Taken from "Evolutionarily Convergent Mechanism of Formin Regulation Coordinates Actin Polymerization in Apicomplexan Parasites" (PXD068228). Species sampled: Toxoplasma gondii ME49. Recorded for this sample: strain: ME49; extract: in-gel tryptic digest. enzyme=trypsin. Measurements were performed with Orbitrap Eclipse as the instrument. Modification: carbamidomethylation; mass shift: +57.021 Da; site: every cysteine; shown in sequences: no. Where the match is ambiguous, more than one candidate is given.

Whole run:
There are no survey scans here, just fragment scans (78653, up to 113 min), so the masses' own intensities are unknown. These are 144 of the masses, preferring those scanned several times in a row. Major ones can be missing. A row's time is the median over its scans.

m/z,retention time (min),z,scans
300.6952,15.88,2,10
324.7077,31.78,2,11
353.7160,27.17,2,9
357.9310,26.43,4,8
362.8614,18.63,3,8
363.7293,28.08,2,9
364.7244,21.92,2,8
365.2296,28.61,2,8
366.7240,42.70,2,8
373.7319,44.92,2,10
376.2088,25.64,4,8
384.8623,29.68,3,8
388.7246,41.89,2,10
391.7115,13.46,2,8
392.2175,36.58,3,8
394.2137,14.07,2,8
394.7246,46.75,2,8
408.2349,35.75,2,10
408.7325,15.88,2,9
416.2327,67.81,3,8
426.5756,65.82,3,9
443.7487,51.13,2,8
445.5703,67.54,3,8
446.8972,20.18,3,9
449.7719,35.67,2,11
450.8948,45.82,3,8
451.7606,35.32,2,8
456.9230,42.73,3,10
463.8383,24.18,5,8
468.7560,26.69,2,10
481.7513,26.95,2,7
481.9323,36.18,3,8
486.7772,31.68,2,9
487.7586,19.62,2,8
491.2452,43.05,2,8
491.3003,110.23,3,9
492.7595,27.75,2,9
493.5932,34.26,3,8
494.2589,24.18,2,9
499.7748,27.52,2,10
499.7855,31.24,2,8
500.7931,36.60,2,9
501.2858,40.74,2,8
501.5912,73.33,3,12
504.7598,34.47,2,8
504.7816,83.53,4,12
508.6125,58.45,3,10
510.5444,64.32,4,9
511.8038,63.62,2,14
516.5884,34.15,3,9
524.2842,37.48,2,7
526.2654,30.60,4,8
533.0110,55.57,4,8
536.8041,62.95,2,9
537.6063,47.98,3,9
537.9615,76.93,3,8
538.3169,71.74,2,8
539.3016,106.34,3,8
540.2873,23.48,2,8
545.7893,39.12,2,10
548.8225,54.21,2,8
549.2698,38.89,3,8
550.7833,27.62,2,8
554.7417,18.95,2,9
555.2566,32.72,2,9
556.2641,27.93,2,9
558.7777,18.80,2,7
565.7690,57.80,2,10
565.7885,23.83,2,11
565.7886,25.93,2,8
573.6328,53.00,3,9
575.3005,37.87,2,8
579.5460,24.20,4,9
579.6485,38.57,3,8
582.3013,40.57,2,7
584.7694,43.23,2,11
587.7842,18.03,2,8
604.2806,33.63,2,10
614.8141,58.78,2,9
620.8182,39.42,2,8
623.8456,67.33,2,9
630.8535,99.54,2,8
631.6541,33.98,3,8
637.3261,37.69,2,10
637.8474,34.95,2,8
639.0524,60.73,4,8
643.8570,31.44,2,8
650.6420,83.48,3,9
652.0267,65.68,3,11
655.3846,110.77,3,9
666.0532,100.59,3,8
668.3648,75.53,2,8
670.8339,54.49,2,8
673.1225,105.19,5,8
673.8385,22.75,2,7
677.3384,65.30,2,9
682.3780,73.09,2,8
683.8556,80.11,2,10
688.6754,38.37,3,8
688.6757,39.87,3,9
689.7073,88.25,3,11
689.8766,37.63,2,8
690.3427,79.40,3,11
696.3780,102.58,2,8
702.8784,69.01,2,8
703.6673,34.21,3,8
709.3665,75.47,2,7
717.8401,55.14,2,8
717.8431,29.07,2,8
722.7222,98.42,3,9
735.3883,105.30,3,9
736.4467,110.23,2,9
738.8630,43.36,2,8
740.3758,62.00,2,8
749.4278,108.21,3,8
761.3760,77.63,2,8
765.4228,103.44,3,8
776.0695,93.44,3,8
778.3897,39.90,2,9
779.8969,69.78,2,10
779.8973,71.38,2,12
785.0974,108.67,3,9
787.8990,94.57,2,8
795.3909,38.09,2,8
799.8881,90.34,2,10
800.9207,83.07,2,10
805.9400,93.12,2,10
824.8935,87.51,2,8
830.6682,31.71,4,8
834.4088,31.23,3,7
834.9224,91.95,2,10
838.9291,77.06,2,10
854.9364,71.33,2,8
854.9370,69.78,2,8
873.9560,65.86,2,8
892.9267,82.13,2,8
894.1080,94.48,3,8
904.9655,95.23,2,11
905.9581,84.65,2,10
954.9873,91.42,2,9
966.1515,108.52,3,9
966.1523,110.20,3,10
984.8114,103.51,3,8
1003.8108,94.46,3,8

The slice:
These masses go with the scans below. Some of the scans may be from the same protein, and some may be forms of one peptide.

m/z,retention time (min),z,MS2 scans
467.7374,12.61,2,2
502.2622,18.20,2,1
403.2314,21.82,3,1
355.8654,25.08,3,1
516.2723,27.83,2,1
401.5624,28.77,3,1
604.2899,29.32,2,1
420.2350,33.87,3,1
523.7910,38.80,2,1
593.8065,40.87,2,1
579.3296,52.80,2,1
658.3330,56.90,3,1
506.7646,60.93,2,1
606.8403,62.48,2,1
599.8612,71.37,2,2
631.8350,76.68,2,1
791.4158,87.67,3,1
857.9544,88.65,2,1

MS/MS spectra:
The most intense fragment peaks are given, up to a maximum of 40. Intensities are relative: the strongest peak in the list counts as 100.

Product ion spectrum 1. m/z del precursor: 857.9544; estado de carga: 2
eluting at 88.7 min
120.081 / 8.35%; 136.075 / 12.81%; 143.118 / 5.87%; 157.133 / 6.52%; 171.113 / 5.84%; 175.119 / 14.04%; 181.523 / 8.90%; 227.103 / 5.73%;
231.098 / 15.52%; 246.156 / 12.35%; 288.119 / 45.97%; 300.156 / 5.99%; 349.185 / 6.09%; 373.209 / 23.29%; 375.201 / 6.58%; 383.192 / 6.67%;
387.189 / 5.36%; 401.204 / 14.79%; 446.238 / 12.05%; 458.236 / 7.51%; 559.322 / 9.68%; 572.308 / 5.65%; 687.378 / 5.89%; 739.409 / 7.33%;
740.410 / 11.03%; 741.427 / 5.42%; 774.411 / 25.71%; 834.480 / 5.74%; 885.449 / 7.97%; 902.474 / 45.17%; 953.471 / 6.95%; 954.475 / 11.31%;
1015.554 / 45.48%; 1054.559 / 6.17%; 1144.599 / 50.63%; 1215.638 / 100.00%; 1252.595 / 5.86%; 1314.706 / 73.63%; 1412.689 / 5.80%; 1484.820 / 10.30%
Explained peaks: 175.12 is y1 +R; 246.16 is y2 +A; 375.20 is y3 +E; 446.24 is y4 +A; 559.32 is y5 +I; 687.38 is y6 +Q; 774.41 is y7 +S; 902.47 is y8 +Q; 1015.55 is y9 +L; 1144.60 is y10 +E; 1215.64 is y11 +A; 1314.71 is y12 +V; 1484.82 is y14 +GL; 231.10 is b2 +TE; 288.12 is b3 +G; 401.20 is b4 +L; 885.45 is y8-NH3; 383.19 is b4-H2O; 373.21 is a4; 143.12 is int. GL-CO; 171.11 is int. GL; 300.16 is int. EGL
Peptide: TEGLVAELQSQIAEAR (confidence 50%); else TEGIVAELQSQIAEAR (confidence 50%)
I/L variants: identical fragment masses.

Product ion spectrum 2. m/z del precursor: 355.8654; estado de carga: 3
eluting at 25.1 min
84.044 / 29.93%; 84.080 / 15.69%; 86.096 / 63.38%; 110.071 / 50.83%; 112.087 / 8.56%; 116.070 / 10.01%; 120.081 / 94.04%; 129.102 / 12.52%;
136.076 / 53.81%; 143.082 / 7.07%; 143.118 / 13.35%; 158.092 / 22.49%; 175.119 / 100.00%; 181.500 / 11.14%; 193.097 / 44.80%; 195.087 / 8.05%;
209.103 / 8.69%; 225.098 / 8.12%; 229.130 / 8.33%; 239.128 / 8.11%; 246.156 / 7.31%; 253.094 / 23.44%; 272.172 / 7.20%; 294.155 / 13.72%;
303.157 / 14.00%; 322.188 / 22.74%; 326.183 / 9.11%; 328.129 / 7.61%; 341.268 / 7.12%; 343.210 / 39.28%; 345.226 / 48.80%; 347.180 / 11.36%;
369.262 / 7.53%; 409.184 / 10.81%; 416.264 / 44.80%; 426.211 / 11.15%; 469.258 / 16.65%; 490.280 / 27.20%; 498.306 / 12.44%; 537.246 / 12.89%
Explained peaks: 175.12 is y1 +R; 345.23 is y3 +GL; 416.26 is y4 +A; 294.16 is b3 +GVH; 409.18 is b4 +D; 537.25 is b5 +Q; 158.09 is y1-NH3; 129.10 is a2; 225.10 is int. HD-CO; 253.09 is int. HD; 84.04 is Q-NH3 immonium; 86.10 is L/I immonium; 110.07 is H immonium; 112.09 is R-NH3 immonium
Peptide: GVHDQLAGLR (confidence 99%)

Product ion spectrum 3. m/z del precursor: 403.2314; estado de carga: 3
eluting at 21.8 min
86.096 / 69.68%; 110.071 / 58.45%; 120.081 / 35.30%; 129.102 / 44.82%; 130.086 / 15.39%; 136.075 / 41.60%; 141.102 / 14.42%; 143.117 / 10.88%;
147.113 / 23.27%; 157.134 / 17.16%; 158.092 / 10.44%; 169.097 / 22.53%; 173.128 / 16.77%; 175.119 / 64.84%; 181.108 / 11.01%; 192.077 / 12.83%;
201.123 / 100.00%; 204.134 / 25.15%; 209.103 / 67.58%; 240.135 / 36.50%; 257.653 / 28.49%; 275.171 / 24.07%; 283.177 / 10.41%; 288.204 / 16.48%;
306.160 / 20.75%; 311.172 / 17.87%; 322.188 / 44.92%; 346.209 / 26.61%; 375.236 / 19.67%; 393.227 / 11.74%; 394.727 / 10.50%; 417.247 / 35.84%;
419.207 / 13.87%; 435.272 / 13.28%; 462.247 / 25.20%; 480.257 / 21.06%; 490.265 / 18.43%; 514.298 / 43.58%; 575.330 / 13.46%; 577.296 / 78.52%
Explained peaks: 147.11 is y1 +K; 204.13 is y2 +G; 275.17 is y3 +A; 346.21 is y4 +A; 417.25 is y5 +A; 514.30 is y6 +P; 257.65 is y6++; 209.10 is b2 +AH; 322.19 is b3 +I; 393.23 is b4 +A; 480.26 is b5 +S; 129.10 is y1-H2O; 130.09 is y1-NH3; 462.25 is b5-H2O; 575.33 is b6-H2O; 181.11 is a2; 141.10 is int. PA-CO; 169.10 is int. PA; 173.13 is int. SL-CO; 201.12 is int. SL; 240.14 is int. PAA; 311.17 is int. PAAA; 86.10 is L/I immonium; 110.07 is H immonium
Peptide: AHIASLTPAAAGK (confidence 99%)

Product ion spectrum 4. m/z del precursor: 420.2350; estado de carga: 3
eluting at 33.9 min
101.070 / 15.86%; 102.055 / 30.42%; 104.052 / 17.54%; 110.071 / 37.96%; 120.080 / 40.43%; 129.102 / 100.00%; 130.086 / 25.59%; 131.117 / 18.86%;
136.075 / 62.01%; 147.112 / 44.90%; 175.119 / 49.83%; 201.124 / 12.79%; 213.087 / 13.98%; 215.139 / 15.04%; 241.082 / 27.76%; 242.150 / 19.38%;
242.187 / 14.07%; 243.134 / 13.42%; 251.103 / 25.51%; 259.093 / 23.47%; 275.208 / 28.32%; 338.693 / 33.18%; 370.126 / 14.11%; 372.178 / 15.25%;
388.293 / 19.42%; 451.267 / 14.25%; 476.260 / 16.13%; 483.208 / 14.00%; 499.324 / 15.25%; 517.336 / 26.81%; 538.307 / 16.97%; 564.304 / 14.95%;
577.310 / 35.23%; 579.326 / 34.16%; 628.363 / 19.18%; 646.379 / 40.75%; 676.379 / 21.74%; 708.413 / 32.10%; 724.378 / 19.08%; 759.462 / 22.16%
Explained peaks: 147.11 is y1 +K; 275.21 is y2 +K; 388.29 is y3 +L; 517.34 is y4 +E; 646.38 is y5 +E; 759.46 is y6 +L; 242.15 is b2 +LQ; 129.10 is y1-H2O; 130.09 is y1-NH3; 499.32 is y4-H2O; 628.36 is y5-H2O; 564.30 is y9-H2O++; 483.21 is b4-NH3; 372.18 is int. EEL; 101.07 is Q immonium; 102.06 is E immonium
Peptide: LQEELEELKK (confidence 99%)

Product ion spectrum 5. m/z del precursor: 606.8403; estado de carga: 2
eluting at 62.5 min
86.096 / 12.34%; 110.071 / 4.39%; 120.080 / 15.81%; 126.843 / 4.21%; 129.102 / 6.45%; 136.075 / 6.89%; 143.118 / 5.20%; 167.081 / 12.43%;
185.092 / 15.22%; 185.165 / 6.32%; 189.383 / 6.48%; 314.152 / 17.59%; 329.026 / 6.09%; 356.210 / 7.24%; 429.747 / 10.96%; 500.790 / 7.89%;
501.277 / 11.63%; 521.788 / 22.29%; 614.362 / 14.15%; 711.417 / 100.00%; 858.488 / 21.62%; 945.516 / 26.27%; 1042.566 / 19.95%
Explained peaks: 501.28 is y5; 614.36 is y6 +L; 711.42 is y7 +P; 356.21 is y7++; 858.49 is y8 +F; 429.75 is y8++; 945.52 is y9 +S; 1042.57 is y10 +P; 521.79 is y10++; 143.12 is a2; 167.08 is int. PS-H2O; 185.09 is int. PS; 86.10 is L/I immonium; 120.08 is F immonium
Peptide: VAPSFPLSAAPR (confidence 99%)

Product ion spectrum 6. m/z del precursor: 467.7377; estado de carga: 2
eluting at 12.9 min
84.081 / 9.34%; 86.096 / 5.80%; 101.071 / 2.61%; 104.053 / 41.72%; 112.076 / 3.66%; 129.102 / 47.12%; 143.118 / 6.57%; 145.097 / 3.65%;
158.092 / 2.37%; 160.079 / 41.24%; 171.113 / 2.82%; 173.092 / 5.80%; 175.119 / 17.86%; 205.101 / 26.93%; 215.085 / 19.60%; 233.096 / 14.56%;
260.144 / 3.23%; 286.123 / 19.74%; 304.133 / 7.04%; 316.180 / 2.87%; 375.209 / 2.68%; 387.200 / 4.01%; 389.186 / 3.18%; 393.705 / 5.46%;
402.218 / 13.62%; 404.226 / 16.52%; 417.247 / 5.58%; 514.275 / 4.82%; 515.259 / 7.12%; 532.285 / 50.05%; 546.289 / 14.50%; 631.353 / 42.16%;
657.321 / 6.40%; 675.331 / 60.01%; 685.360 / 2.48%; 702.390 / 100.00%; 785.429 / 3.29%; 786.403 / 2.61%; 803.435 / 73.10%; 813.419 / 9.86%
Explained peaks: 175.12 is y1 +R; 417.25 is y3 +IE; 546.29 is y4 +E; 675.33 is y5 +E; 803.44 is y6 +K; 402.22 is y6++; 260.14 is b2 +MK; 389.19 is b3 +E; 158.09 is y1-NH3; 657.32 is y5-H2O; 786.40 is y6-NH3; 393.71 is y6-NH3++; 84.08 is K-NH3 immonium; 86.10 is L/I immonium; 104.05 is M immonium
Peptide: MKEEIER (confidence 99%)
Probably mixed in: MTAVQTQR (2+), giving 233.10 is b2; 304.13 is b3; 404.23 is y3; 532.29 is y4; 631.35 is y5; 702.39 is y6

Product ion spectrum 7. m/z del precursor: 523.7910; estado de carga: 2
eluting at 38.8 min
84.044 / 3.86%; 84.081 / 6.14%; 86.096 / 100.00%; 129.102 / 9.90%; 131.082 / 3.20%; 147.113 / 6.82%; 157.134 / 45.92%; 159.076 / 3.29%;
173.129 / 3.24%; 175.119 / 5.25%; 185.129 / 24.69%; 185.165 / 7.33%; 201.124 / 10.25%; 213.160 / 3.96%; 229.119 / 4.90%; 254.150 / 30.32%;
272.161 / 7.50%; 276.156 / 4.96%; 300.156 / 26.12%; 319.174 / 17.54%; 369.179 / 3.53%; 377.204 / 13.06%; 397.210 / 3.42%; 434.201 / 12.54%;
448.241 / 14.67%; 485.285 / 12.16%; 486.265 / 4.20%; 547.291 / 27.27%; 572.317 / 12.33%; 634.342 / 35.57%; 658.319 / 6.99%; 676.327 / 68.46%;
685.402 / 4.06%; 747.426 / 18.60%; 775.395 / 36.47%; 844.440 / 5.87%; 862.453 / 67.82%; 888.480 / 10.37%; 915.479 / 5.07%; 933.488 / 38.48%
Explained peaks: 147.11 is y1 +K; 276.16 is y2 +E; 377.20 is y3 +T; 448.24 is y4 +A; 634.34 is y6 +SV; 747.43 is y7 +L; 862.45 is y8 +D; 933.49 is y9 +A; 185.13 is b2 +LA; 300.16 is b3 +D; 129.10 is y1-H2O; 844.44 is y8-H2O; 915.48 is y9-H2O; 157.13 is a2; 272.16 is a3; 173.13 is int. LS-CO; 201.12 is int. LS; 229.12 is int. DL; 84.04 is E-H2O immonium; 84.08 is K-NH3 immonium; 86.10 is L/I immonium
Peptide: LADLSVATEK (confidence 99%)

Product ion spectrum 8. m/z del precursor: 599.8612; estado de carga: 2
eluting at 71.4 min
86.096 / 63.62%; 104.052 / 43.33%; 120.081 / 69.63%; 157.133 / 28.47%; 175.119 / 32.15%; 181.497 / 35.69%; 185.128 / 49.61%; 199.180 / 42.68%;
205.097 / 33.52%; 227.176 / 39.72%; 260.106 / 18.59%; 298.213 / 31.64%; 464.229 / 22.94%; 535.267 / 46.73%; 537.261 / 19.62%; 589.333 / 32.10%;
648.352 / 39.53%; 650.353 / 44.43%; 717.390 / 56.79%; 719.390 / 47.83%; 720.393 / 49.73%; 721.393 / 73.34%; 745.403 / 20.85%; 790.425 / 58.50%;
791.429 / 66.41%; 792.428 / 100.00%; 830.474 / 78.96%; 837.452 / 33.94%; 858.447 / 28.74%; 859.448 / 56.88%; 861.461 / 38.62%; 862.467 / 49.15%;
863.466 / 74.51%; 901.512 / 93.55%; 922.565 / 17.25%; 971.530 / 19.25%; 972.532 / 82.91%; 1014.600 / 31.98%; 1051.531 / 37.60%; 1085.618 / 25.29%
Explained peaks: 175.12 is y1 +R; 589.33 is y5; 717.39 is y6 +Q; 830.47 is y7 +L; 901.51 is y8 +A; 1014.60 is y9 +L; 185.13 is b2 +LA; 298.21 is b3 +L; 157.13 is a2; 86.10 is L/I immonium
Peptide: LALALQEATLR (confidence 99%)

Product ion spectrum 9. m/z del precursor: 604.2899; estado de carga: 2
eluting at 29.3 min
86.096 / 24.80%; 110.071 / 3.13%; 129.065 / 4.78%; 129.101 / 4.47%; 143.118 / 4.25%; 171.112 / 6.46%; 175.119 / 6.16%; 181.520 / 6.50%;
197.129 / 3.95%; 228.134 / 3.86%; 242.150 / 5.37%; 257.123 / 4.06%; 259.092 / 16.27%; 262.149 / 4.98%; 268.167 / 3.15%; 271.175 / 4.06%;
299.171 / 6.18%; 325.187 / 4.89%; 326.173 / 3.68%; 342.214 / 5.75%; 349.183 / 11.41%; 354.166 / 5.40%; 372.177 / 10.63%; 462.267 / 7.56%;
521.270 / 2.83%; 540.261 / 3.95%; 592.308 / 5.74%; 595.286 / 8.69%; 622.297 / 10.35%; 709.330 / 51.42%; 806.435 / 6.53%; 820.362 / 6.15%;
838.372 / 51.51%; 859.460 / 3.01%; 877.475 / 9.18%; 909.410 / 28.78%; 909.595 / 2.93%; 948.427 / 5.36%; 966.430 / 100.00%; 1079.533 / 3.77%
Explained peaks: 175.12 is y1 +R; 262.15 is y2 +S; 349.18 is y3 +S; 462.27 is y4 +L; 622.30 is y5 +C; 709.33 is y6 +S; 838.37 is y7 +E; 909.41 is y8 +A; 966.43 is y9 +G; 540.26 is y10++ +L; 129.07 is b2 +AG; 242.15 is b3 +L; 299.17 is b4 +G; 820.36 is y7-H2O; 948.43 is y9-H2O; 271.18 is a4; 595.29 is precursor-H2O++; 143.12 is int. GL-CO; 171.11 is int. GL; 228.13 is int. GLG; 86.10 is L/I immonium
Peptide: AGLGAESCLSSR (confidence 99%)

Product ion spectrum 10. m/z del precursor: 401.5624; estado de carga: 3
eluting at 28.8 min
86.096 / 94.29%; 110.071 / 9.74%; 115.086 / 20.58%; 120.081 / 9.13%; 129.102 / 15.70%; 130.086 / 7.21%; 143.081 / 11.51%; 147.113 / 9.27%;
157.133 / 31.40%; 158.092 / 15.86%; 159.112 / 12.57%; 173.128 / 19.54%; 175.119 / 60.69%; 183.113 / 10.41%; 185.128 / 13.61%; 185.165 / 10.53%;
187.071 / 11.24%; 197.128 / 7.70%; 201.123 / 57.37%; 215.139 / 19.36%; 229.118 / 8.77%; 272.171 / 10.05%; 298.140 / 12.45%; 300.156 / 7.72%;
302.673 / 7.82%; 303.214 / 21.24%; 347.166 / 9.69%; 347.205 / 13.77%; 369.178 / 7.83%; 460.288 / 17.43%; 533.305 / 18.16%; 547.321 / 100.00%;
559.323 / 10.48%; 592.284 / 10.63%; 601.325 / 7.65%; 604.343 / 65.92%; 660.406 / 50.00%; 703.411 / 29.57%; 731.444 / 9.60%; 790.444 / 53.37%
Compared with scan 7, the neutral mass is about 156.10 Da heavier. Shared peaks include scan 7's b2 and b3. Shifted by that mass: scan 7's y1 to 303.21 (y2 here), y3 to 533.31 (y4 here), y4 to 604.34 (y5 here), y6 to 790.44 (y7 here).
Explained peaks: 175.12 is y1 +R; 303.21 is y2 +K; 533.31 is y4 +TE; 604.34 is y5 +A; 302.67 is y5++; 703.41 is y6 +V; 790.44 is y7 +S; 185.13 is b2 +LA; 300.16 is b3 +D; 158.09 is y1-NH3; 157.13 is a2; 173.13 is int. LS-CO; 183.11 is int. LS-H2O; 187.07 is int. AD; 201.12 is int. LS; 229.12 is int. DL; 86.10 is L/I immonium
Peptide: LADLSVATEKR (confidence 99%)

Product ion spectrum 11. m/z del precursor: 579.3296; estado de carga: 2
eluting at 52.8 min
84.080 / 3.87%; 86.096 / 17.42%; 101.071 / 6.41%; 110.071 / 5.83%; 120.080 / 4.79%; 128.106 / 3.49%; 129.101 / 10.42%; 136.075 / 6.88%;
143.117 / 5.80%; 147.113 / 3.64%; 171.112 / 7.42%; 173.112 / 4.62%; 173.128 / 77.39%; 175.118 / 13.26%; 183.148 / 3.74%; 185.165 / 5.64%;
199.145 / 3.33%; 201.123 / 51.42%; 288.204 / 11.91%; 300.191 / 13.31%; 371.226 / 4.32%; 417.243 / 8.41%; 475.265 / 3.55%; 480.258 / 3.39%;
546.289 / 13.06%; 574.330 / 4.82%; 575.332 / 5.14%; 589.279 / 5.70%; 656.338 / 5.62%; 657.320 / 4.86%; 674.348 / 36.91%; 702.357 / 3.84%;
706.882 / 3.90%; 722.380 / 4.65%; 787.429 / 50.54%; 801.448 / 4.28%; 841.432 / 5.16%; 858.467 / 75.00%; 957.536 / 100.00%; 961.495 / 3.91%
Explained peaks: 175.12 is y1 +R; 288.20 is y2 +I; 417.24 is y3 +E; 546.29 is y4 +E; 674.35 is y5 +Q; 787.43 is y6 +L; 858.47 is y7 +A; 957.54 is y8 +V; 201.12 is b2 +TV; 300.19 is b3 +V; 371.23 is b4 +A; 656.34 is y5-H2O; 657.32 is y5-NH3; 841.43 is y7-NH3; 173.13 is a2; 143.12 is int. VA-CO; 171.11 is int. VA; 199.15 is int. VV; 86.10 is L/I immonium; 101.07 is Q immonium
Peptide: TVVALQEEIR (confidence 99%)

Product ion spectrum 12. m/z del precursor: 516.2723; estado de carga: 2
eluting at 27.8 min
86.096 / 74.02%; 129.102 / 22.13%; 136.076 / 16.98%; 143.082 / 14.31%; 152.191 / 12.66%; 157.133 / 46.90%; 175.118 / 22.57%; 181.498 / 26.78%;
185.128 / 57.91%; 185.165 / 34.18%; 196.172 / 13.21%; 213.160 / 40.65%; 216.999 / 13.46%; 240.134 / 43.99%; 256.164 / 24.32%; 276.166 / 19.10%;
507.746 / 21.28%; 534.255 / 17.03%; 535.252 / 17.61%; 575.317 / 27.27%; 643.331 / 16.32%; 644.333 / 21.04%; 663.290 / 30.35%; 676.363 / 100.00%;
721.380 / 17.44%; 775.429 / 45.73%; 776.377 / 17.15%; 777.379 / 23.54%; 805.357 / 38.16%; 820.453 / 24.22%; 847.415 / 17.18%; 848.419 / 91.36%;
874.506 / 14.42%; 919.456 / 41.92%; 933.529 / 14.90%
Explained peaks: 175.12 is y1 +R; 276.17 is y2 +T; 534.26 is y4 +EE; 663.29 is y5 +E; 776.38 is y6 +L; 847.42 is y7 +A; 185.13 is b2 +LA; 256.16 is b3 +A; 157.13 is a2; 86.10 is L/I immonium
Peptide: LAALEEETR (confidence 99%)

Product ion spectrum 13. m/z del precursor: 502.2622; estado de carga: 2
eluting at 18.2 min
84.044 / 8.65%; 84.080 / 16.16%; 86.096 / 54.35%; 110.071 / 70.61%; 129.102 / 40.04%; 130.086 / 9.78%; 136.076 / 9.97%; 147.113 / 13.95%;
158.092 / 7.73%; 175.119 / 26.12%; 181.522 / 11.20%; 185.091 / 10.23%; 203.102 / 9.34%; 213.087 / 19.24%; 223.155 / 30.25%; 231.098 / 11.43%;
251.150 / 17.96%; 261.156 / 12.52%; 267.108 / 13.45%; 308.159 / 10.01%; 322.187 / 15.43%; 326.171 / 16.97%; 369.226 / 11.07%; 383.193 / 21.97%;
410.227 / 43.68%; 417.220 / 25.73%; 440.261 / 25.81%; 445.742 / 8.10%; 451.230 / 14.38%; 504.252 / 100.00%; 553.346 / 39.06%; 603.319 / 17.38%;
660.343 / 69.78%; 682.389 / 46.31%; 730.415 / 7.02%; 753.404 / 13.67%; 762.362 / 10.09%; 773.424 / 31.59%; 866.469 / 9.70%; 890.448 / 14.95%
Explained peaks: 175.12 is y1 +R; 417.22 is y5; 504.25 is y6 +S; 603.32 is y7 +V; 660.34 is y8 +G; 773.42 is y9 +L; 231.10 is b2 +ET; 158.09 is y1-NH3; 213.09 is b2-H2O; 326.17 is b3-H2O; 383.19 is b4-H2O; 203.10 is a2; 84.04 is E-H2O immonium; 86.10 is L/I immonium
Peptide: ETLGVSGGAGR (confidence 99%)

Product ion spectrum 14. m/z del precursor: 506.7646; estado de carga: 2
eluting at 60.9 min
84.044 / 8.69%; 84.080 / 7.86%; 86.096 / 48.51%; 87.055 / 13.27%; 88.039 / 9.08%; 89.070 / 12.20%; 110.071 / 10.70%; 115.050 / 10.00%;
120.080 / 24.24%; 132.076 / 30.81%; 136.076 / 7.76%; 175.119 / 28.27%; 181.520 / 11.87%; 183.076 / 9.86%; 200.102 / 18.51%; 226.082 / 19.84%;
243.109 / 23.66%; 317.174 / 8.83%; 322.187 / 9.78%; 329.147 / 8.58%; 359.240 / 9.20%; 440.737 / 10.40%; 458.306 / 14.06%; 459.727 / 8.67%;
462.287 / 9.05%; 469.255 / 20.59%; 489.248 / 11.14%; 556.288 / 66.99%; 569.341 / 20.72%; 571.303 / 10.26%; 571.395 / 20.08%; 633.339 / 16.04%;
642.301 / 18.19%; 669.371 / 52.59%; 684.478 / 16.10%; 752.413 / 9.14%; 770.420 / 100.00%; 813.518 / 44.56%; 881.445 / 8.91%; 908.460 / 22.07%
Explained peaks: 175.12 is y1 +R; 322.19 is y2 +F; 469.26 is y3 +F; 556.29 is y4 +S; 669.37 is y5 +L; 770.42 is y6 +T; 243.11 is b2 +NQ; 752.41 is y6-H2O; 881.45 is y7-NH3; 440.74 is y7-H2O++; 226.08 is b2-NH3; 87.06 is a1; 84.04 is Q-NH3 immonium; 86.10 is L/I immonium; 120.08 is F immonium
Peptide: NQTLSFFR (confidence 99%)

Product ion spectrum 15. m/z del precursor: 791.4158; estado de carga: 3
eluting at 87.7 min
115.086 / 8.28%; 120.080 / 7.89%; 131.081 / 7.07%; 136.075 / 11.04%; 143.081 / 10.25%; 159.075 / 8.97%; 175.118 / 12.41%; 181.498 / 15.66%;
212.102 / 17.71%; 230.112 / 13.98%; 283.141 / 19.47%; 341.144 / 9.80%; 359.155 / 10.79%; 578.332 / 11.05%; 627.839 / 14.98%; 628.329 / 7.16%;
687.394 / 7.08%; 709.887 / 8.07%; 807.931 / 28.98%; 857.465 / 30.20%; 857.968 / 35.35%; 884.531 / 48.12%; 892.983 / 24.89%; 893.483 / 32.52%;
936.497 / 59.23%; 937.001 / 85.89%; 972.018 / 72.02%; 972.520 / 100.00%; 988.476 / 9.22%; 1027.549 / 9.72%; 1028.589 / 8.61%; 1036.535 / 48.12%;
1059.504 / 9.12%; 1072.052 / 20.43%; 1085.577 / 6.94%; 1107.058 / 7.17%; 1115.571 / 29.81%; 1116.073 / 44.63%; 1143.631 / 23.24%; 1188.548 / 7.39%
Explained peaks: 175.12 is y1 +R; 884.53 is y7; 578.33 is y9++ +RD; 807.93 is y14++; 857.47 is y15++ +V; 892.98 is y16++ +A; 936.50 is y17++ +S; 972.02 is y18++ +A; 1036.54 is y19++ +E; 1072.05 is y20++ +A; 1115.57 is y21++ +S; 143.08 is b2 +AA; 230.11 is b3 +S; 1107.06 is y21-NH3++; 212.10 is b3-H2O; 283.14 is b4-H2O; 115.09 is a2; 131.08 is int. AS-CO; 159.08 is int. AS; 359.16 is int. ASAE; 857.97 is y15++ iso1; 893.48 is y16++ iso1; 937.00 is y17++ iso1; 972.52 is y18++ iso1; 1116.07 is y21++ iso1
Peptide: AASAEASAVSSAVDRDPSLWLLR (confidence 99%)

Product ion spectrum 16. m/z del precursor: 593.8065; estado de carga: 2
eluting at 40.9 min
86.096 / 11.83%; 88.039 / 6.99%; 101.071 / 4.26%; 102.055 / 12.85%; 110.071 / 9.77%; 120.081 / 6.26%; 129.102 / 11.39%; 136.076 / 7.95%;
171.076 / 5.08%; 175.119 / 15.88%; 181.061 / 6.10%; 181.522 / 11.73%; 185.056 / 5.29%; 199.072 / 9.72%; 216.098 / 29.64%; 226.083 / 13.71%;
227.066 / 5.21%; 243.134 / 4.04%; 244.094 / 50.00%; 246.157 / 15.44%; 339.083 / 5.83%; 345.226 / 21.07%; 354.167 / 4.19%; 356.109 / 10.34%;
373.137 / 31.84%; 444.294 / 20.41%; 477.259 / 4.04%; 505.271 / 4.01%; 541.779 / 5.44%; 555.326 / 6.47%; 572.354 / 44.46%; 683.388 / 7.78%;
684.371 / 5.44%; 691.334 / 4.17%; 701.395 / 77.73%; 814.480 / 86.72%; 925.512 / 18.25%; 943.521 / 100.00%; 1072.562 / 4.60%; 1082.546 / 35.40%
Explained peaks: 175.12 is y1 +R; 246.16 is y2 +A; 345.23 is y3 +V; 444.29 is y4 +V; 572.35 is y5 +Q; 701.40 is y6 +E; 814.48 is y7 +L; 943.52 is y8 +E; 1072.56 is y9 +E; 244.09 is b2 +NE; 373.14 is b3 +E; 555.33 is y5-NH3; 683.39 is y6-H2O; 684.37 is y6-NH3; 925.51 is y8-H2O; 226.08 is b2-H2O; 227.07 is b2-NH3; 356.11 is b3-NH3; 216.10 is a2; 243.13 is int. EL; 86.10 is L/I immonium; 101.07 is Q immonium; 102.06 is E immonium
Peptide: NEELEQVVAR (confidence 99%)

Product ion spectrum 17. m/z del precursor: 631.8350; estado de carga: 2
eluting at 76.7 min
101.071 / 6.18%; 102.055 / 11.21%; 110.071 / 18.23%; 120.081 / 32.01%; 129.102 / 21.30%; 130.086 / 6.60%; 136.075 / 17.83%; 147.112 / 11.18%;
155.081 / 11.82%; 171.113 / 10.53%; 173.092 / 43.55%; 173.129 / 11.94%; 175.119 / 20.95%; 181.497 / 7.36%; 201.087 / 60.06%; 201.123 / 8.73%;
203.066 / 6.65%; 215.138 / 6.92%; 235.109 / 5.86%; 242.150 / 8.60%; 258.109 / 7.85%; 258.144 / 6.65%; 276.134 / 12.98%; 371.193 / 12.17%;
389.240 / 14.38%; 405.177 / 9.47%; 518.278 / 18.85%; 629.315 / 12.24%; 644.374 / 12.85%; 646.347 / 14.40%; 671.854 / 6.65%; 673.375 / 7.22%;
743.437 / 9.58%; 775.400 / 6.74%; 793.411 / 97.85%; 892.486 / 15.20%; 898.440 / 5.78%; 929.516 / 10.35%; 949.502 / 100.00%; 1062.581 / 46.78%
Explained peaks: 147.11 is y1 +K; 389.24 is y3 +LE; 518.28 is y4 +E; 646.35 is y5 +Q; 793.41 is y6 +F; 892.49 is y7 +V; 949.50 is y8 +G; 1062.58 is y9 +L; 201.09 is b2 +AE; 371.19 is b4 +LG; 129.10 is y1-H2O; 130.09 is y1-NH3; 258.14 is y2-H2O; 629.32 is y5-NH3; 775.40 is y6-H2O; 173.09 is a2; 171.11 is int. LG; 258.11 is int. QE; 276.13 is int. FQ; 405.18 is int. FQE; 101.07 is Q immonium; 102.06 is E immonium; 120.08 is F immonium
Peptide: AELGVFQELEK (confidence 99%)

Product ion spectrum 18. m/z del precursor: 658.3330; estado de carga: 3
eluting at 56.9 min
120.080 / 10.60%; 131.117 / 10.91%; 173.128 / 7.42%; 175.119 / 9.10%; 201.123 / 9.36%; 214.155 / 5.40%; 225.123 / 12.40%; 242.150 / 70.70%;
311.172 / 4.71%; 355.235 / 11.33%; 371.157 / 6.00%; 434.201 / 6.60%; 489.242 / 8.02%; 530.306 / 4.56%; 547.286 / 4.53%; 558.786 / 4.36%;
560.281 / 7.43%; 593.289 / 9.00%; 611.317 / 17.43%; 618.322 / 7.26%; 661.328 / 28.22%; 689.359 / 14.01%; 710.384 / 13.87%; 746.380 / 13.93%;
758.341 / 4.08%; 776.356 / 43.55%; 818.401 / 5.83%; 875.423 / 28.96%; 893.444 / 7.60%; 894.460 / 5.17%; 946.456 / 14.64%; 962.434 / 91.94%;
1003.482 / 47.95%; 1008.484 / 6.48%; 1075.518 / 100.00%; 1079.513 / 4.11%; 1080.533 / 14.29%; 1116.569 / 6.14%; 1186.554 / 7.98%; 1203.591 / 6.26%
Explained peaks: 175.12 is y1 +R; 530.31 is y4 +QVQ; 746.38 is y6 +SE; 893.44 is y7 +F; 1008.48 is y8 +D; 1079.51 is y9 +A; 611.32 is b5; 710.38 is b6 +V; 894.46 is b8 +PS; 1080.53 is b10 +AD; 120.08 is F immonium
Peptide: RPLEDVPSADFSEQVQR (confidence 90%)
Probably mixed in: LQIWDTAGQER (2+), giving 242.15 is b2; 355.24 is b3; 489.24 is y4; 560.28 is y5; 661.33 is y6; 776.36 is y7; 962.43 is y8; 1075.52 is y9

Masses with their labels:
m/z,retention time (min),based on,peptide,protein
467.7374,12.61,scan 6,MKEEIER,G protein gamma domain-containing protein (A0A7J6KFX7)
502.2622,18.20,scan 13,ETLGVSGGAGR,G protein gamma domain-containing protein (A0A7J6KFX7)
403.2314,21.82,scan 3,AHIASLTPAAAGK,G protein gamma domain-containing protein (A0A7J6KFX7)
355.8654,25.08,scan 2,GVHDQLAGLR,G protein gamma domain-containing protein (A0A7J6KFX7)
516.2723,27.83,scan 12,LAALEEETR,G protein gamma domain-containing protein (A0A7J6KFX7)
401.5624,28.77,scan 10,LADLSVATEKR,G protein gamma domain-containing protein (A0A7J6KFX7)
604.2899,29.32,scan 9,AGLGAESCLSSR,G protein gamma domain-containing protein (A0A7J6KFX7)
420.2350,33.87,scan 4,LQEELEELKK,G protein gamma domain-containing protein (A0A7J6KFX7)
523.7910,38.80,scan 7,LADLSVATEK,G protein gamma domain-containing protein (A0A7J6KFX7)
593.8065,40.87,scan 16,NEELEQVVAR,G protein gamma domain-containing protein (A0A7J6KFX7)
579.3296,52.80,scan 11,TVVALQEEIR,G protein gamma domain-containing protein (A0A7J6KFX7)
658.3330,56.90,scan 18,RPLEDVPSADFSEQVQR,G protein gamma domain-containing protein (A0A7J6KFX7)
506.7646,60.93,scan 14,NQTLSFFR,G protein gamma domain-containing protein (A0A7J6KFX7)
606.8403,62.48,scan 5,VAPSFPLSAAPR,G protein gamma domain-containing protein (A0A7J6KFX7)
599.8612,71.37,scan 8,LALALQEATLR,G protein gamma domain-containing protein (A0A7J6KFX7)
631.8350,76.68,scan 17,AELGVFQELEK,G protein gamma domain-containing protein (A0A7J6KFX7)
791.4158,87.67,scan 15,AASAEASAVSSAVDRDPSLWLLR,G protein gamma domain-containing protein (A0A7J6KFX7)
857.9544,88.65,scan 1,TEGLVAELQSQIAEAR (I or L uncertain),G protein gamma domain-containing protein (A0A7J6KFX7)

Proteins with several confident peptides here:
- Scans 1, 2, 3, 4, 5, 6, 7, 8, 9, 10, 11, 12, 13, 14, 15, 16, 17 and 18: 18 peptides of G protein gamma domain-containing protein (TGRH88_005250, A0A7J6KFX7). These scans cover residues 443-454, 476-498, 525-541, 647-654, 762-772, 775-786, 810-819, 896-911, 1004-1013, 1087-1097, 1859-1867, 1962-1968, 2023-2033, 2619-2628, 2699-2708, 2781-2793 and 2894-2904 of its 3402 residues.